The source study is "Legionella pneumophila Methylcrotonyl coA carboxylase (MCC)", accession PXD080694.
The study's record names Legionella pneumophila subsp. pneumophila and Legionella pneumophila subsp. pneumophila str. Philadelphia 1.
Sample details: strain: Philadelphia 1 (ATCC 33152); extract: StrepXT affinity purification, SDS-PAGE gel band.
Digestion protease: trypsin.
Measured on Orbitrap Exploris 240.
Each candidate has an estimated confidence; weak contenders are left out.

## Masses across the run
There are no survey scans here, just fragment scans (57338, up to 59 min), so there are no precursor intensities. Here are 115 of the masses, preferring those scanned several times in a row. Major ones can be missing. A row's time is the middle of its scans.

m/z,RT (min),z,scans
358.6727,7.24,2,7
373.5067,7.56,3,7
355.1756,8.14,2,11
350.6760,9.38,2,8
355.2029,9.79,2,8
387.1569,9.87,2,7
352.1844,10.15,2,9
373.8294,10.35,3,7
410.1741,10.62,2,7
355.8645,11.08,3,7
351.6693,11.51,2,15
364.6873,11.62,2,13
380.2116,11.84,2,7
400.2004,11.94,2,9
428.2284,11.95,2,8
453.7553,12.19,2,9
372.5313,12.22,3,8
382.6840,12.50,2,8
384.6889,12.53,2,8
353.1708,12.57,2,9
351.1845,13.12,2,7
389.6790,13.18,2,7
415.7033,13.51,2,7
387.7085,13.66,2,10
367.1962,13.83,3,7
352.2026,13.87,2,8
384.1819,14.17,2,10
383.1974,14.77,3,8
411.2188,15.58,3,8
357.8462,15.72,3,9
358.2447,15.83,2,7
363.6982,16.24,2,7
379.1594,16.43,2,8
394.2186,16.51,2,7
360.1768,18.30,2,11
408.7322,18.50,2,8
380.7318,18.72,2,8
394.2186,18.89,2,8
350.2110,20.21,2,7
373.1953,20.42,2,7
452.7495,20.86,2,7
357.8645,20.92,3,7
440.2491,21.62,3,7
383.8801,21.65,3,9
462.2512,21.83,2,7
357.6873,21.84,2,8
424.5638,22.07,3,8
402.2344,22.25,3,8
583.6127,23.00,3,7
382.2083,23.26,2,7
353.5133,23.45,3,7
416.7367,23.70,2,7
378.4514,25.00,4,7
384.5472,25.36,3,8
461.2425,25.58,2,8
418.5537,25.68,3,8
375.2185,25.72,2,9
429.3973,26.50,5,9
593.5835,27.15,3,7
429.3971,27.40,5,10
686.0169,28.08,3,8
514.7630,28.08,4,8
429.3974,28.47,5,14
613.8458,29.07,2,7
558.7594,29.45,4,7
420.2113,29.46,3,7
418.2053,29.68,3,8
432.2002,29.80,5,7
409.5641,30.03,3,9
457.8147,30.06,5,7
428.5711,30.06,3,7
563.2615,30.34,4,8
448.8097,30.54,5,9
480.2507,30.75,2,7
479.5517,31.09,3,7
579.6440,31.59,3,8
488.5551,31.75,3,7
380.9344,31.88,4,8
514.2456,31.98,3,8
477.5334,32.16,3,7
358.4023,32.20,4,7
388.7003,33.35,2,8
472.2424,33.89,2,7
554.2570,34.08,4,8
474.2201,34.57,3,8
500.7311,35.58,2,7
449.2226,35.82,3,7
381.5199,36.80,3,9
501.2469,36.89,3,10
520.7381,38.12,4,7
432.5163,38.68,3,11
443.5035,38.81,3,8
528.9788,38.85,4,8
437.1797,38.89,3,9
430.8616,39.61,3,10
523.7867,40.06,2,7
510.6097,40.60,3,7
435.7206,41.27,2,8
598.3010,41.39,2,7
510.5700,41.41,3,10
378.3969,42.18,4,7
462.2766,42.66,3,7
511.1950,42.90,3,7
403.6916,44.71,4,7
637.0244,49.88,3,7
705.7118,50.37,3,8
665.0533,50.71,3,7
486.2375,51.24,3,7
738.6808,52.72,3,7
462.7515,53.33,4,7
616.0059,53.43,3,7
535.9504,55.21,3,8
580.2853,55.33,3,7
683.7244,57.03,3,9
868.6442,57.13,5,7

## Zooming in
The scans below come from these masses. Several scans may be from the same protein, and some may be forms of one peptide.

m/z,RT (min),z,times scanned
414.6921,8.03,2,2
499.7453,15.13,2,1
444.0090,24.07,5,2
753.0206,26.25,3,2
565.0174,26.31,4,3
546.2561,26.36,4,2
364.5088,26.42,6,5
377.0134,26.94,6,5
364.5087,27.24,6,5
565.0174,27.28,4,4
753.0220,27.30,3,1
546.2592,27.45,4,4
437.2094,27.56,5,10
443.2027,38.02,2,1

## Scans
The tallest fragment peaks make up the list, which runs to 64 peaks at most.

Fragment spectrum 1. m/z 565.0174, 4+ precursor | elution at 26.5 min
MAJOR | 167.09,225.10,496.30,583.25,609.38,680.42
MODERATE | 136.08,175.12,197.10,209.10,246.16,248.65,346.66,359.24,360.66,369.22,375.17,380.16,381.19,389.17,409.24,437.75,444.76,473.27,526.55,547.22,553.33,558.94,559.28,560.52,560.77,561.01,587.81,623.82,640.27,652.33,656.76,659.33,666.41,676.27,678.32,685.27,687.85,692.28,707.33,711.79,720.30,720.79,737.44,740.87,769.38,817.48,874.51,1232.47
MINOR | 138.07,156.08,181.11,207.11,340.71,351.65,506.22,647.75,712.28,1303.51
Sequence: HSGVSDHYAEND[Carbamidomethyl]AHALHLAR (speculative) or HSGVSDH[Carbamidomethyl]YAENDAHALHLAR (speculative) or HSGVSDHYAENDAH[Carbamidomethyl]ALHLAR (speculative) or HSGVSD[Carbamidomethyl]HYAENDAHALHLAR (speculative)
From: Propionyl CoA carboxylase beta subunit (lpg1827, Q5ZUH1), if the peptide is right
Assignments (top candidate): 175.12 -> y1+ +R; 246.16 -> y2+ +A; 359.24 -> y3+ +L; 496.30 -> y4+ +H; 248.65 -> y4++; 609.38 -> y5+ +L; 680.42 -> y6+ +A; 340.71 -> y6++; 817.48 -> y7+ +H; 409.24 -> y7++; 444.76 -> y8++ +A; 587.81 -> y10++ +ND[Carbamidomethyl]; 652.33 -> y11++ +E; 687.85 -> y12++ +A; 769.38 -> y13++ +Y; 558.94 -> y14+++ +H; 678.32 -> y18+++; 707.33 -> y19+++ +S; 225.10 -> b2+ +HS; 381.19 -> b4+ +GV; 583.25 -> b6+ +SD; 720.30 -> b7+ +H; 360.66 -> b7++; 685.27 -> b12++; 720.79 -> b13++ +A; 526.55 -> b14+++ +H; 351.65 -> b7-H2O++; 676.27 -> b12-H2O++; 711.79 -> b13-H2O++; 712.28 -> b13-NH3++; 197.10 -> a2+; 560.52 -> prec-H2O++++; 560.77 -> prec-NH3++++; 181.11 -> internal AH-CO; 209.10 -> internal AH; 136.08 -> imm Y; 561.01 -> prec-NH3++++ isotope

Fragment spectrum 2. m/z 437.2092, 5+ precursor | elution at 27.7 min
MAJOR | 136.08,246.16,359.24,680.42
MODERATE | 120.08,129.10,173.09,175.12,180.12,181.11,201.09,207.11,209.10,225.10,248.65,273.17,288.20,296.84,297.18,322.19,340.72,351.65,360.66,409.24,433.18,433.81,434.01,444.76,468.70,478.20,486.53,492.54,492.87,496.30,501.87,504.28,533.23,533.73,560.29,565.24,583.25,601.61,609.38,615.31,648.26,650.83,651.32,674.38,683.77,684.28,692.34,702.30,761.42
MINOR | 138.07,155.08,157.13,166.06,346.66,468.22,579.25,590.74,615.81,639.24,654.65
Sequence: no peptide assigned

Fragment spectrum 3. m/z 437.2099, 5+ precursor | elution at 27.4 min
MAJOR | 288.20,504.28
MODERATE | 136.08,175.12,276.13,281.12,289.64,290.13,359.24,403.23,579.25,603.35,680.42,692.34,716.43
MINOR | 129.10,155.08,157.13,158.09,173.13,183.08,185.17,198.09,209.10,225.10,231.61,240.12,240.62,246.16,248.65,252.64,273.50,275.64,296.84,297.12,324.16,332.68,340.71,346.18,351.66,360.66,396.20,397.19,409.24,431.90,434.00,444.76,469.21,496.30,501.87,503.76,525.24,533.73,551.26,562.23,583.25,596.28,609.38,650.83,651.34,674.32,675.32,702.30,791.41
Sequence: unknown

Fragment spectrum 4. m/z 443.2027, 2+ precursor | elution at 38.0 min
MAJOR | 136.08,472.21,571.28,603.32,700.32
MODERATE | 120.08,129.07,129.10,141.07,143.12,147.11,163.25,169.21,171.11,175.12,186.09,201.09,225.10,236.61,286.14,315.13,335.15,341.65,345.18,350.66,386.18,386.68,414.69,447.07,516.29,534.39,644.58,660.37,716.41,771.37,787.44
Sequence: GGAEVHC[Carbamidomethyl]R (firm)
From: Propionyl CoA carboxylase beta subunit (lpg1827, Q5ZUH1)
Assignments: 175.12 -> y1+ +R; 335.15 -> y2+ +C[Carbamidomethyl]; 472.21 -> y3+ +H; 571.28 -> y4+ +V; 286.14 -> y4++; 700.32 -> y5+ +E; 350.66 -> y5++; 386.18 -> y6++ +A; 414.69 -> y7++ +G; 186.09 -> b3+ +GGA; 315.13 -> b4+ +E; 341.65 -> y5-H2O++; 129.07 -> internal GA; 201.09 -> internal AE

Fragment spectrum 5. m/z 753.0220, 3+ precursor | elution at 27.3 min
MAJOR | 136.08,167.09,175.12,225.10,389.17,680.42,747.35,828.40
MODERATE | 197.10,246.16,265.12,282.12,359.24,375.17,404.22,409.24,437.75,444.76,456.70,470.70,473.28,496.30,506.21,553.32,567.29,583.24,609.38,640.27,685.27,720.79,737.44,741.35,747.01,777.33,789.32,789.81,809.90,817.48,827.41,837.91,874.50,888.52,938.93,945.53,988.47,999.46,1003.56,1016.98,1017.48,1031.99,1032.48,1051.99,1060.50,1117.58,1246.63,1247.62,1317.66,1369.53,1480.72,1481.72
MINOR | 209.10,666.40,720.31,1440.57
Sequence: HSGVSDH[Carbamidomethyl]YAENDAHALHLAR (fair)
From: Propionyl CoA carboxylase beta subunit (lpg1827, Q5ZUH1), if the peptide is right
Assignments: 175.12 -> y1+ +R; 246.16 -> y2+ +A; 359.24 -> y3+ +L; 496.30 -> y4+ +H; 609.38 -> y5+ +L; 680.42 -> y6+ +A; 817.48 -> y7+ +H; 409.24 -> y7++; 888.52 -> y8+ +A; 444.76 -> y8++; 1117.58 -> y10+ +ND; 1246.63 -> y11+ +E; 1317.66 -> y12+ +A; 1480.72 -> y13+ +Y; 837.91 -> y14++ +H[Carbamidomethyl]; 938.93 -> y16++ +SD; 988.47 -> y17++ +V; 1016.98 -> y18++ +G; 1060.50 -> y19++ +S; 225.10 -> b2+ +HS; 282.12 -> b3+ +G; 583.24 -> b6+ +VSD; 777.33 -> b7+ +H[Carbamidomethyl]; 389.17 -> b7++; 470.70 -> b8++ +Y; 506.21 -> b9++ +A; 1369.53 -> b12+ +END; 685.27 -> b12++; 1440.57 -> b13+ +A; 720.79 -> b13++; 789.32 -> b14++ +H; 1051.99 -> y19-NH3++; 197.10 -> a2+; 747.01 -> prec-H2O+++; 747.35 -> prec-NH3+++; 209.10 -> internal AH; 136.08 -> imm Y; 1017.48 -> y18++ isotope; 1481.72 -> y13+ isotope

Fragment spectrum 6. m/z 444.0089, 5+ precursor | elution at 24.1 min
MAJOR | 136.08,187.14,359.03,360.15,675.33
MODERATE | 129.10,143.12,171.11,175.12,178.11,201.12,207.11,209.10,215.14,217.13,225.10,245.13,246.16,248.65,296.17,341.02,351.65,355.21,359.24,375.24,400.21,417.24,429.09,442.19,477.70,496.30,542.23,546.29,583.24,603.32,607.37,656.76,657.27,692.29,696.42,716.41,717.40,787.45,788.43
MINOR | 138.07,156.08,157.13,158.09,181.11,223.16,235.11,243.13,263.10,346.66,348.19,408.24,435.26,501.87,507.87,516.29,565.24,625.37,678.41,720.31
Sequence: not identified

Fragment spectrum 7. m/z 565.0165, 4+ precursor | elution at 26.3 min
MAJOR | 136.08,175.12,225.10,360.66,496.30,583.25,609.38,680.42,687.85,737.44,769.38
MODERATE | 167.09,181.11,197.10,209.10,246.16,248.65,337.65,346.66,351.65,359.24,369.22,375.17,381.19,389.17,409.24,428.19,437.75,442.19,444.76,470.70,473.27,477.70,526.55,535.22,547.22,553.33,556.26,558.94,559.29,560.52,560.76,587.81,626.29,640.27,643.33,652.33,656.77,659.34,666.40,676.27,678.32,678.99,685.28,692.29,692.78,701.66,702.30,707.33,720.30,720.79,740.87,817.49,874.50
Sequence: HSGVSDHYAENDAH[Carbamidomethyl]ALHLAR (tentative) or HSGVSDHYAENDAHALH[Carbamidomethyl]LAR (speculative) or HSGVSDHYAEND[Carbamidomethyl]AHALHLAR (speculative)
From: Propionyl CoA carboxylase beta subunit (lpg1827, Q5ZUH1), if the peptide is right
Assignments (top candidate): 175.12 -> y1+ +R; 246.16 -> y2+ +A; 359.24 -> y3+ +L; 496.30 -> y4+ +H; 248.65 -> y4++; 609.38 -> y5+ +L; 680.42 -> y6+ +A; 874.50 -> y7+ +H[Carbamidomethyl]; 437.75 -> y7++; 473.27 -> y8++ +A; 587.81 -> y10++ +ND; 652.33 -> y11++ +E; 687.85 -> y12++ +A; 769.38 -> y13++ +Y; 558.94 -> y14+++ +H; 626.29 -> y16+++ +SD; 678.32 -> y18+++ +GV; 707.33 -> y19+++ +S; 225.10 -> b2+ +HS; 381.19 -> b4+ +GV; 583.25 -> b6+ +SD; 720.30 -> b7+ +H; 360.66 -> b7++; 442.19 -> b8++ +Y; 477.70 -> b9++ +A; 656.77 -> b12++ +END; 692.29 -> b13++ +A; 526.55 -> b14+++ +H[Carbamidomethyl]; 643.33 -> y11-H2O++; 702.30 -> b7-H2O+; 351.65 -> b7-H2O++; 197.10 -> a2+; 560.52 -> prec-H2O++++; 560.76 -> prec-NH3++++; 136.08 -> imm Y

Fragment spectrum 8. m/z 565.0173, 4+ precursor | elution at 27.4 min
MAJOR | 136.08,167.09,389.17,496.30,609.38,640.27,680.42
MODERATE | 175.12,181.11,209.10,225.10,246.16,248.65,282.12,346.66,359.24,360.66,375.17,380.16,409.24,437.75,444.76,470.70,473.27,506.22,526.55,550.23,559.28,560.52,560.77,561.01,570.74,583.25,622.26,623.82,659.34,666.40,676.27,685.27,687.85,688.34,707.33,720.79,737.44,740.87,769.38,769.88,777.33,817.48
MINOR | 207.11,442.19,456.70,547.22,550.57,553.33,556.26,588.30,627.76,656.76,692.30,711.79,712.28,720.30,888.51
Sequence: HSGVSD[Carbamidomethyl]HYAENDAHALHLAR (speculative) or H[Carbamidomethyl]SGVSDHYAENDAHALHLAR (speculative) or HSGVSDH[Carbamidomethyl]YAENDAHALHLAR (speculative) or [Carbamidomethyl]-HSGVSDHYAENDAHALHLAR (speculative)
From: Propionyl CoA carboxylase beta subunit (lpg1827, Q5ZUH1), if the peptide is right
Assignments (top candidate): 175.12 -> y1+ +R; 246.16 -> y2+ +A; 359.24 -> y3+ +L; 496.30 -> y4+ +H; 248.65 -> y4++; 609.38 -> y5+ +L; 680.42 -> y6+ +A; 817.48 -> y7+ +H; 409.24 -> y7++; 888.51 -> y8+ +A; 444.76 -> y8++; 623.82 -> y11++ +END; 659.34 -> y12++ +A; 740.87 -> y13++ +Y; 707.33 -> y19+++; 225.10 -> b2+ +HS; 282.12 -> b3+ +G; 640.27 -> b6+ +VSD[Carbamidomethyl]; 777.33 -> b7+ +H; 389.17 -> b7++; 470.70 -> b8++ +Y; 506.22 -> b9++ +A; 570.74 -> b10++ +E; 627.76 -> b11++ +N; 685.27 -> b12++ +D; 720.79 -> b13++ +A; 526.55 -> b14+++ +H; 550.23 -> b15+++ +A; 622.26 -> b6-H2O+; 380.16 -> b7-H2O++; 676.27 -> b12-H2O++; 711.79 -> b13-H2O++; 712.28 -> b13-NH3++; 560.52 -> prec-H2O++++; 560.77 -> prec-NH3++++; 181.11 -> internal AH-CO; 209.10 -> internal AH; 136.08 -> imm Y; 561.01 -> prec-NH3++++ isotope

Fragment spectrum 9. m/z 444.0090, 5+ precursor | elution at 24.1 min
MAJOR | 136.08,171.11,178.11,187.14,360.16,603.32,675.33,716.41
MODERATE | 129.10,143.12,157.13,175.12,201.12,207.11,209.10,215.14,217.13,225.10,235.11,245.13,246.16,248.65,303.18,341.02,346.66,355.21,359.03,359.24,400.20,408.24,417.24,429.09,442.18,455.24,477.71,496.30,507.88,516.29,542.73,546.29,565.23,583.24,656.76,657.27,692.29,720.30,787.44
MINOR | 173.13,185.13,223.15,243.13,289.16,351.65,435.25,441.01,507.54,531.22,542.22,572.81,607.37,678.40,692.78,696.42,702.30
Sequence: not identified

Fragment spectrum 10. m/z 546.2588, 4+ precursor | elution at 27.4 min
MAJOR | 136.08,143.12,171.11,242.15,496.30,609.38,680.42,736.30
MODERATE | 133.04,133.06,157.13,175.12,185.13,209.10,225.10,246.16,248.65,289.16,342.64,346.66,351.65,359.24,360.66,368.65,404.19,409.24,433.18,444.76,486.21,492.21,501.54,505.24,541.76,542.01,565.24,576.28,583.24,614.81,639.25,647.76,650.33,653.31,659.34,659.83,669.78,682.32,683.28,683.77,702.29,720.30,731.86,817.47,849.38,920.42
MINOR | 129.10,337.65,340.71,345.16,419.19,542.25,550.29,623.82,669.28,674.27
Sequence: no peptide assigned

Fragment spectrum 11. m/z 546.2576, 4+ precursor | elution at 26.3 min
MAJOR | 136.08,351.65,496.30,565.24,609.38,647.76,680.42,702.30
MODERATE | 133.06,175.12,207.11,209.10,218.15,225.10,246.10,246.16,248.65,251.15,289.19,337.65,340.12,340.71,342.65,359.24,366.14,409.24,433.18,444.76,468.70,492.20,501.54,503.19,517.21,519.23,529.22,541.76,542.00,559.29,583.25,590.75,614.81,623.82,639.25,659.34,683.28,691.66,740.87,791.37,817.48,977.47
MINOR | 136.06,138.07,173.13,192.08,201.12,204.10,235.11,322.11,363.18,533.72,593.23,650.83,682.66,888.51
Sequence: no confident match

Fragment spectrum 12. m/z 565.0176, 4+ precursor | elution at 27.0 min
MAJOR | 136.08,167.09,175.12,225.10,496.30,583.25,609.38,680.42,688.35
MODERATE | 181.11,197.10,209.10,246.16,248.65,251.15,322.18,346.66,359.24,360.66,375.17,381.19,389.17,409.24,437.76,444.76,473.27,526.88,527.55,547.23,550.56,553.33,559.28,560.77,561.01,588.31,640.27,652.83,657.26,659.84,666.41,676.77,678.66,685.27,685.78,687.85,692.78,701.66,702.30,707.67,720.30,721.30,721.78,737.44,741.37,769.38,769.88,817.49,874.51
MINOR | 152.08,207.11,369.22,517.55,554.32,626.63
Sequence: no peptide assigned

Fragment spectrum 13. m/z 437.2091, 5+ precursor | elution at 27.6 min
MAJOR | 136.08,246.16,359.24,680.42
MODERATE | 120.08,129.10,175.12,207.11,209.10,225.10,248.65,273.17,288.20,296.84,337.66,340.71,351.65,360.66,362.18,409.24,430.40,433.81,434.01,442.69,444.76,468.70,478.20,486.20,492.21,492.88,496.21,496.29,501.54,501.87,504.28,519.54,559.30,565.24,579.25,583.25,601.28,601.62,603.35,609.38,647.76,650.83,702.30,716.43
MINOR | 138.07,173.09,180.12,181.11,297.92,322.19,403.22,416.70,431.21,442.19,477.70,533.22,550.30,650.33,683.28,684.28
Sequence: HSGVSDHYAE[Dehydrated]NDAHALHLAR (tentative) or HSGVSDHYAEND[Dehydrated]AHALHLAR (speculative)
From: Propionyl CoA carboxylase beta subunit (lpg1827, Q5ZUH1), if the peptide is right
Assignments (top candidate): 175.12 -> y1+ +R; 246.16 -> y2+ +A; 359.24 -> y3+ +L; 180.12 -> y3++; 496.29 -> y4+ +H; 248.65 -> y4++; 609.38 -> y5+ +L; 680.42 -> y6+ +A; 340.71 -> y6++; 409.24 -> y7++ +H; 273.17 -> y7+++; 444.76 -> y8++ +A; 296.84 -> y8+++; 559.30 -> y10++ +ND; 650.33 -> y12++ +AE[Dehydrated]; 601.28 -> y16+++; 225.10 -> b2+ +HS; 583.25 -> b6+; 360.66 -> b7++ +H; 442.19 -> b8++ +Y; 477.70 -> b9++ +A; 533.22 -> b10++ +E[Dehydrated]; 647.76 -> b12++ +ND; 683.28 -> b13++ +A; 501.54 -> b14+++ +H; 550.30 -> y10-H2O++; 565.24 -> b6-H2O+; 702.30 -> b7-H2O+; 351.65 -> b7-H2O++; 468.70 -> b9-H2O++; 433.81 -> prec-NH3^5; 181.11 -> internal AH-CO; 209.10 -> internal AH; 322.19 -> internal HAL; 136.08 -> imm Y; 434.01 -> prec-NH3^5 isotope; 478.20 -> b9++ isotope; 601.62 -> y16+++ isotope

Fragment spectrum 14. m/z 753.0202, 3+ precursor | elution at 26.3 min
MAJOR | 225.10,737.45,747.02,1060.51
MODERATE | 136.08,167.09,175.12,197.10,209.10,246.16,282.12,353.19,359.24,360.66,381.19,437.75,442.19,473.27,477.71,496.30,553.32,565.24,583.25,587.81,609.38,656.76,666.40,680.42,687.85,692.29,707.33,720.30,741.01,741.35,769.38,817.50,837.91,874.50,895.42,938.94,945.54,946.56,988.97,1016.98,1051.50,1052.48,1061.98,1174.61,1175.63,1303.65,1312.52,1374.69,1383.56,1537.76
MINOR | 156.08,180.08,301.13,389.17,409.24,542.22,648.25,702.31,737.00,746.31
Sequence: HSGVSDHYAENDAH[Carbamidomethyl]ALHLAR (tentative) or HSGVSDHYAENDAHALH[Carbamidomethyl]LAR (speculative)
From: Propionyl CoA carboxylase beta subunit (lpg1827, Q5ZUH1), if the peptide is right
Assignments (top candidate): 175.12 -> y1+ +R; 246.16 -> y2+ +A; 359.24 -> y3+ +L; 496.30 -> y4+ +H; 609.38 -> y5+ +L; 680.42 -> y6+ +A; 874.50 -> y7+ +H[Carbamidomethyl]; 437.75 -> y7++; 945.54 -> y8+ +A; 473.27 -> y8++; 1174.61 -> y10+ +ND; 587.81 -> y10++; 1303.65 -> y11+ +E; 1374.69 -> y12+ +A; 687.85 -> y12++; 1537.76 -> y13+ +Y; 769.38 -> y13++; 837.91 -> y14++ +H; 895.42 -> y15++ +D; 938.94 -> y16++ +S; 1016.98 -> y18++ +GV; 1060.51 -> y19++ +S; 707.33 -> y19+++; 225.10 -> b2+ +HS; 282.12 -> b3+ +G; 381.19 -> b4+ +V; 583.25 -> b6+ +SD; 720.30 -> b7+ +H; 360.66 -> b7++; 442.19 -> b8++ +Y; 477.71 -> b9++ +A; 542.22 -> b10++ +E; 1312.52 -> b12+ +ND; 656.76 -> b12++; 1383.56 -> b13+ +A; 1051.50 -> y19-H2O++; 565.24 -> b6-H2O+; 648.25 -> b12-NH3++; 197.10 -> a2+; 353.19 -> a4+; 747.02 -> prec-H2O+++; 301.13 -> internal HY; 136.08 -> imm Y

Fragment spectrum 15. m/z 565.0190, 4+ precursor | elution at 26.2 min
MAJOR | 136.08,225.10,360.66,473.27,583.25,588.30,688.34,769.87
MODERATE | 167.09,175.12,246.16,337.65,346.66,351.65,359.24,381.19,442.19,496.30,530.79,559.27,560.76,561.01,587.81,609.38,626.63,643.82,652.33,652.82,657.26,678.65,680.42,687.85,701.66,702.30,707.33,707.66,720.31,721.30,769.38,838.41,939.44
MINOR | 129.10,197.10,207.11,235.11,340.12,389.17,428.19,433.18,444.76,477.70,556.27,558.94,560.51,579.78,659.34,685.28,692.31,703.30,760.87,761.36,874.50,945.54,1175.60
Sequence: HSGVSDHYAENDAH[Carbamidomethyl]ALHLAR (fair)
From: Propionyl CoA carboxylase beta subunit (lpg1827, Q5ZUH1), if the peptide is right
Assignments: 175.12 -> y1+ +R; 246.16 -> y2+ +A; 359.24 -> y3+ +L; 496.30 -> y4+ +H; 609.38 -> y5+ +L; 680.42 -> y6+ +A; 874.50 -> y7+ +H[Carbamidomethyl]; 945.54 -> y8+ +A; 473.27 -> y8++; 530.79 -> y9++ +D; 587.81 -> y10++ +N; 652.33 -> y11++ +E; 687.85 -> y12++ +A; 769.38 -> y13++ +Y; 558.94 -> y14+++ +H; 707.33 -> y19+++; 225.10 -> b2+ +HS; 381.19 -> b4+ +GV; 583.25 -> b6+ +SD; 720.31 -> b7+ +H; 360.66 -> b7++; 442.19 -> b8++ +Y; 477.70 -> b9++ +A; 643.82 -> y11-NH3++; 760.87 -> y13-NH3++; 702.30 -> b7-H2O+; 351.65 -> b7-H2O++; 433.18 -> b8-H2O++; 197.10 -> a2+; 692.31 -> a7+; 560.51 -> prec-H2O++++; 560.76 -> prec-NH3++++; 207.11 -> internal YA-CO; 235.11 -> internal YA; 340.12 -> internal SDH; 136.08 -> imm Y; 561.01 -> prec-NH3++++ isotope; 707.66 -> y19+++ isotope

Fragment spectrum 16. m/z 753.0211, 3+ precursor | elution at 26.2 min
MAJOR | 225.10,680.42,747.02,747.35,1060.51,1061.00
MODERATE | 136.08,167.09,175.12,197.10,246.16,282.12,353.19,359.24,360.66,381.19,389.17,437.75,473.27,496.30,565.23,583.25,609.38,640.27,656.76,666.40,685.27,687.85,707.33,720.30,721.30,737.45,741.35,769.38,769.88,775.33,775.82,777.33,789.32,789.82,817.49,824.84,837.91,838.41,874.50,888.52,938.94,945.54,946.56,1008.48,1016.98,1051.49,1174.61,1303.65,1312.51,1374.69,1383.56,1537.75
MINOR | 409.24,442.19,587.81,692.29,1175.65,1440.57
Sequence: HSGVSDHYAENDAH[Carbamidomethyl]ALHLAR (fair)
From: Propionyl CoA carboxylase beta subunit (lpg1827, Q5ZUH1), if the peptide is right
Assignments: 175.12 -> y1+ +R; 246.16 -> y2+ +A; 359.24 -> y3+ +L; 496.30 -> y4+ +H; 609.38 -> y5+ +L; 680.42 -> y6+ +A; 874.50 -> y7+ +H[Carbamidomethyl]; 437.75 -> y7++; 945.54 -> y8+ +A; 473.27 -> y8++; 1174.61 -> y10+ +ND; 587.81 -> y10++; 1303.65 -> y11+ +E; 1374.69 -> y12+ +A; 687.85 -> y12++; 1537.75 -> y13+ +Y; 769.38 -> y13++; 837.91 -> y14++ +H; 938.94 -> y16++ +SD; 1016.98 -> y18++ +GV; 707.33 -> y19+++ +S; 225.10 -> b2+ +HS; 282.12 -> b3+ +G; 381.19 -> b4+ +V; 583.25 -> b6+ +SD; 720.30 -> b7+ +H; 360.66 -> b7++; 442.19 -> b8++ +Y; 1312.51 -> b12+; 656.76 -> b12++; 1383.56 -> b13+ +A; 789.32 -> b14++ +H[Carbamidomethyl]; 824.84 -> b15++ +A; 1051.49 -> y19-H2O++; 565.23 -> b6-H2O+; 197.10 -> a2+; 353.19 -> a4+; 747.02 -> prec-H2O+++; 747.35 -> prec-NH3+++; 136.08 -> imm Y; 769.88 -> y13++ isotope; 789.82 -> b14++ isotope; 838.41 -> y14++ isotope

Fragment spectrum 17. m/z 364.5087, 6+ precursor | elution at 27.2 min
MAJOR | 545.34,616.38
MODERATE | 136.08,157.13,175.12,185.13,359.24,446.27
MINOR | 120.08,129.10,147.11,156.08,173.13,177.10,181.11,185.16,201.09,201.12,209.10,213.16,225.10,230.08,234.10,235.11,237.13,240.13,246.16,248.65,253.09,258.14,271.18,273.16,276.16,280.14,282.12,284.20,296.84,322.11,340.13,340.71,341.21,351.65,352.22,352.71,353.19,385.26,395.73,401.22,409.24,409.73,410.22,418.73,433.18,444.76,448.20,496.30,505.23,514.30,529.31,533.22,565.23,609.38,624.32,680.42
Sequence: HSGVSD[Dehydrated]HYAENDAHALHLAR (tentative) or HSGVS[Dehydrated]DHYAENDAHALHLAR (speculative)
From: Propionyl CoA carboxylase beta subunit (lpg1827, Q5ZUH1)
Assignments (top candidate): 175.12 -> y1+ +R; 246.16 -> y2+ +A; 359.24 -> y3+ +L; 496.30 -> y4+ +H; 248.65 -> y4++; 609.38 -> y5+ +L; 680.42 -> y6+ +A; 340.71 -> y6++; 409.24 -> y7++ +H; 273.16 -> y7+++; 444.76 -> y8++ +A; 296.84 -> y8+++; 225.10 -> b2+ +HS; 282.12 -> b3+ +G; 565.23 -> b6+ +VSD[Dehydrated]; 351.65 -> b7++ +H; 433.18 -> b8++ +Y; 533.22 -> b10++ +AE; 280.14 -> internal AHA; 322.11 -> internal SD[Dehydrated]H; 136.08 -> imm Y

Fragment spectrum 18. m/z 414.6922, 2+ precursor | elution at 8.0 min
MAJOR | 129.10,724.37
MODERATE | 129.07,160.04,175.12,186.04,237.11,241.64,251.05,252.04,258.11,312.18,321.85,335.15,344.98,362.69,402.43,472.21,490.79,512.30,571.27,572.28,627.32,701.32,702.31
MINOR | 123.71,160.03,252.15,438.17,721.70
Against scan 4, the neutral mass is about 57.02 Da lighter. Recurring here: that scan's y1+, y2+, y3+ and y4+. Moved by the same mass: scan 4's b3+ to 129.07 (b2+ here), b4+ to 258.11 (b3+ here).
Sequence: GAEVHC[Carbamidomethyl]R (firm)
From: Propionyl CoA carboxylase beta subunit (lpg1827, Q5ZUH1)
Assignments: 175.12 -> y1+ +R; 335.15 -> y2+ +C[Carbamidomethyl]; 472.21 -> y3+ +H; 571.27 -> y4+ +V; 129.07 -> b2+ +GA; 258.11 -> b3+ +E

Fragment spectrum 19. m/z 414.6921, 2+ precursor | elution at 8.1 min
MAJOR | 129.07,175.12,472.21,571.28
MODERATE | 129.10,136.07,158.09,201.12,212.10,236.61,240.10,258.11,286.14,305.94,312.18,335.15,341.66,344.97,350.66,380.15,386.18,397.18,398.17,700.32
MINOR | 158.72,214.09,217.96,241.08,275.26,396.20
Same precursor as scan 18 and at about the same time. The peaks in common include scan 18's b2+, b3+, y1+, y2+, y3+ and y4+.
Sequence: GAEVHC[Carbamidomethyl]R (firm)
From: Propionyl CoA carboxylase beta subunit (lpg1827, Q5ZUH1)
Assignments: 175.12 -> y1+ +R; 335.15 -> y2+ +C[Carbamidomethyl]; 472.21 -> y3+ +H; 571.28 -> y4+ +V; 286.14 -> y4++; 700.32 -> y5+ +E; 350.66 -> y5++; 386.18 -> y6++ +A; 129.07 -> b2+ +GA; 258.11 -> b3+ +E; 158.09 -> y1-NH3+; 341.66 -> y5-H2O++; 240.10 -> b3-H2O+

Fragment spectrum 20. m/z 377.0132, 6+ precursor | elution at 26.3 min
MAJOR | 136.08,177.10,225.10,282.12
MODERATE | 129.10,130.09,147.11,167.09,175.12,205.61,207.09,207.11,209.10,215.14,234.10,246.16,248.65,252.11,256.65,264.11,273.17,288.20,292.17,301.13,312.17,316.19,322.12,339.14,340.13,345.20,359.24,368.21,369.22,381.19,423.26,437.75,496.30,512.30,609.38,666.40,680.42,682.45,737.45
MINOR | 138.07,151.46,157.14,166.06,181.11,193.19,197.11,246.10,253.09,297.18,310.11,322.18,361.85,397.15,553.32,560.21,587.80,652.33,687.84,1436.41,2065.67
Sequence: HSGVSDHYAENDAH[Carbamidomethyl]ALHLAR (tentative) or HSGVSDHYAENDAHALH[Carbamidomethyl]LAR (speculative)
From: Propionyl CoA carboxylase beta subunit (lpg1827, Q5ZUH1), if the peptide is right
Assignments (top candidate): 175.12 -> y1+ +R; 246.16 -> y2+ +A; 359.24 -> y3+ +L; 496.30 -> y4+ +H; 248.65 -> y4++; 609.38 -> y5+ +L; 680.42 -> y6+ +A; 437.75 -> y7++ +H[Carbamidomethyl]; 292.17 -> y7+++; 652.33 -> y11++; 687.84 -> y12++ +A; 225.10 -> b2+ +HS; 282.12 -> b3+ +G; 381.19 -> b4+ +V; 207.09 -> b2-H2O+; 264.11 -> b3-H2O+; 197.11 -> a2+; 253.09 -> internal DH; 301.13 -> internal HY; 322.18 -> internal ALH; 136.08 -> imm Y

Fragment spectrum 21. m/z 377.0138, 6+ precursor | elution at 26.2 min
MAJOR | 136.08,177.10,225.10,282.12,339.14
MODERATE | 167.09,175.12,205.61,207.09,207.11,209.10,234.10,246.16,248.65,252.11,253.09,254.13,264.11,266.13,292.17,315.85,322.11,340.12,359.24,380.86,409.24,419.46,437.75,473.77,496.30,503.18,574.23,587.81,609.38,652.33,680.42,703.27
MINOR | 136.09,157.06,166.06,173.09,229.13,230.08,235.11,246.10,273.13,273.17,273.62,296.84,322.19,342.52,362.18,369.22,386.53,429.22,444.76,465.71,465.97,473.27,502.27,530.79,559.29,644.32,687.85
Sequence: HSGVSDHYAENDAH[Carbamidomethyl]ALHLAR (speculative) or HSGVSDHYAEND[Carbamidomethyl]AHALHLAR (speculative) or HSGVSDHYAE[Carbamidomethyl]NDAHALHLAR (speculative)
From: Propionyl CoA carboxylase beta subunit (lpg1827, Q5ZUH1), if the peptide is right
Assignments (top candidate): 175.12 -> y1+ +R; 246.16 -> y2+ +A; 359.24 -> y3+ +L; 496.30 -> y4+ +H; 248.65 -> y4++; 609.38 -> y5+ +L; 680.42 -> y6+ +A; 437.75 -> y7++ +H[Carbamidomethyl]; 292.17 -> y7+++; 473.27 -> y8++ +A; 315.85 -> y8+++; 530.79 -> y9++ +D; 587.81 -> y10++ +N; 652.33 -> y11++ +E; 687.85 -> y12++ +A; 225.10 -> b2+ +HS; 282.12 -> b3+ +G; 229.13 -> y2-NH3+; 207.09 -> b2-H2O+; 264.11 -> b3-H2O+; 254.13 -> a3+; 207.11 -> internal YA-CO; 230.08 -> internal ND; 235.11 -> internal YA; 253.09 -> internal DH; 266.13 -> internal AH[Carbamidomethyl]; 322.11 -> internal SDH-H2O; 322.19 -> internal ALH; 340.12 -> internal SDH; 136.08 -> imm Y

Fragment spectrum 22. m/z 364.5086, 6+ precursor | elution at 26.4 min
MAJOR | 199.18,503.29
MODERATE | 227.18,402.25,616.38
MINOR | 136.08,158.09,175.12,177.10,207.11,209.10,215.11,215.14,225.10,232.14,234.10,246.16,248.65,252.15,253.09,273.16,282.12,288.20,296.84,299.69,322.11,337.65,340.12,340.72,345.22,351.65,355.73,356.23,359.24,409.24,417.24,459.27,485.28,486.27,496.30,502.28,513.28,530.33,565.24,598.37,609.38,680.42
Sequence: HSGVSD[Dehydrated]HYAENDAHALHLAR (tentative) or HSGVS[Dehydrated]DHYAENDAHALHLAR (speculative)
From: Propionyl CoA carboxylase beta subunit (lpg1827, Q5ZUH1)
Assignments (top candidate): 175.12 -> y1+ +R; 246.16 -> y2+ +A; 359.24 -> y3+ +L; 496.30 -> y4+ +H; 248.65 -> y4++; 609.38 -> y5+ +L; 680.42 -> y6+ +A; 340.72 -> y6++; 409.24 -> y7++ +H; 273.16 -> y7+++; 296.84 -> y8+++ +A; 502.28 -> y9++ +D; 225.10 -> b2+ +HS; 282.12 -> b3+ +G; 565.24 -> b6+ +VSD[Dehydrated]; 351.65 -> b7++ +H; 158.09 -> y1-NH3+; 136.08 -> imm Y

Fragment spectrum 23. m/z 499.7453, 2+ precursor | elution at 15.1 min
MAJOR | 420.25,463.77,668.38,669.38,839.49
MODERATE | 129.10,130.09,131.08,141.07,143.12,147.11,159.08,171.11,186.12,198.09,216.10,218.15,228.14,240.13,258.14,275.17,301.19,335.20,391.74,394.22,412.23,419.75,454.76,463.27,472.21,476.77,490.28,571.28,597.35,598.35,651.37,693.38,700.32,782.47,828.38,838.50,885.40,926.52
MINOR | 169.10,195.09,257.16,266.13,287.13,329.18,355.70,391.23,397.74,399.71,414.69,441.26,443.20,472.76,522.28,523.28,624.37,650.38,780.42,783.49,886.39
Compared with scan 4, the neutral mass is about 113.09 Da heavier. The peaks in common include that scan's y3+, y4+, y5+ and y7++.
Sequence: LGGAEVHC[Carbamidomethyl]R (good)
From: Propionyl CoA carboxylase beta subunit (lpg1827, Q5ZUH1)
Assignments: 472.21 -> y3+ +HC[Carbamidomethyl]R; 571.28 -> y4+ +V; 700.32 -> y5+ +E; 828.38 -> y7+ +GA; 414.69 -> y7++; 885.40 -> y8+ +G; 443.20 -> y8++; 171.11 -> b2+ +LG; 228.14 -> b3+ +G; 143.12 -> a2+

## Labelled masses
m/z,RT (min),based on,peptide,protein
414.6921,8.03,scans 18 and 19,GAEVHC[Carbamidomethyl]R,Propionyl CoA carboxylase beta subunit (Q5ZUH1)
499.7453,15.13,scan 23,LGGAEVHC[Carbamidomethyl]R,Propionyl CoA carboxylase beta subunit (Q5ZUH1)
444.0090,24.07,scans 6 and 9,unknown,-
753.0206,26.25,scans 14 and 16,HSGVSDHYAENDAH[Carbamidomethyl]ALHLAR (uncertain),"Propionyl CoA carboxylase beta subunit (Q5ZUH1), if the peptide is right"
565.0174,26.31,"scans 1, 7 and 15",HSGVSDHYAENDAH[Carbamidomethyl]ALHLAR (uncertain),"Propionyl CoA carboxylase beta subunit (Q5ZUH1), if the peptide is right"
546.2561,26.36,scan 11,unknown,-
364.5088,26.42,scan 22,HSGVSD[Dehydrated]HYAENDAHALHLAR (site uncertain),Propionyl CoA carboxylase beta subunit (Q5ZUH1)
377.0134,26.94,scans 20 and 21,HSGVSDHYAENDAH[Carbamidomethyl]ALHLAR (uncertain),"Propionyl CoA carboxylase beta subunit (Q5ZUH1), if the peptide is right"
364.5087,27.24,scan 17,HSGVSD[Dehydrated]HYAENDAHALHLAR (site uncertain),Propionyl CoA carboxylase beta subunit (Q5ZUH1)
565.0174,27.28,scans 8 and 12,HSGVSD[Carbamidomethyl]HYAENDAHALHLAR (only a guess),"Propionyl CoA carboxylase beta subunit (Q5ZUH1), if the peptide is right"
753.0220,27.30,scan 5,HSGVSDH[Carbamidomethyl]YAENDAHALHLAR (uncertain),"Propionyl CoA carboxylase beta subunit (Q5ZUH1), if the peptide is right"
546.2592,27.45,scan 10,unknown,-
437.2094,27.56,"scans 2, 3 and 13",HSGVSDHYAE[Dehydrated]NDAHALHLAR (uncertain),"Propionyl CoA carboxylase beta subunit (Q5ZUH1), if the peptide is right"
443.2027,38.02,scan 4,GGAEVHC[Carbamidomethyl]R,Propionyl CoA carboxylase beta subunit (Q5ZUH1)

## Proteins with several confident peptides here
- Scans 4, 17, 18, 19, 22 and 23: 4 peptides of Propionyl CoA carboxylase beta subunit (lpg1827, Q5ZUH1). These scans cover residues 232-260 of its 535 residues. Scans 1, 5, 7, 8, 13, 14, 15, 16, 20 and 21 may belong here too.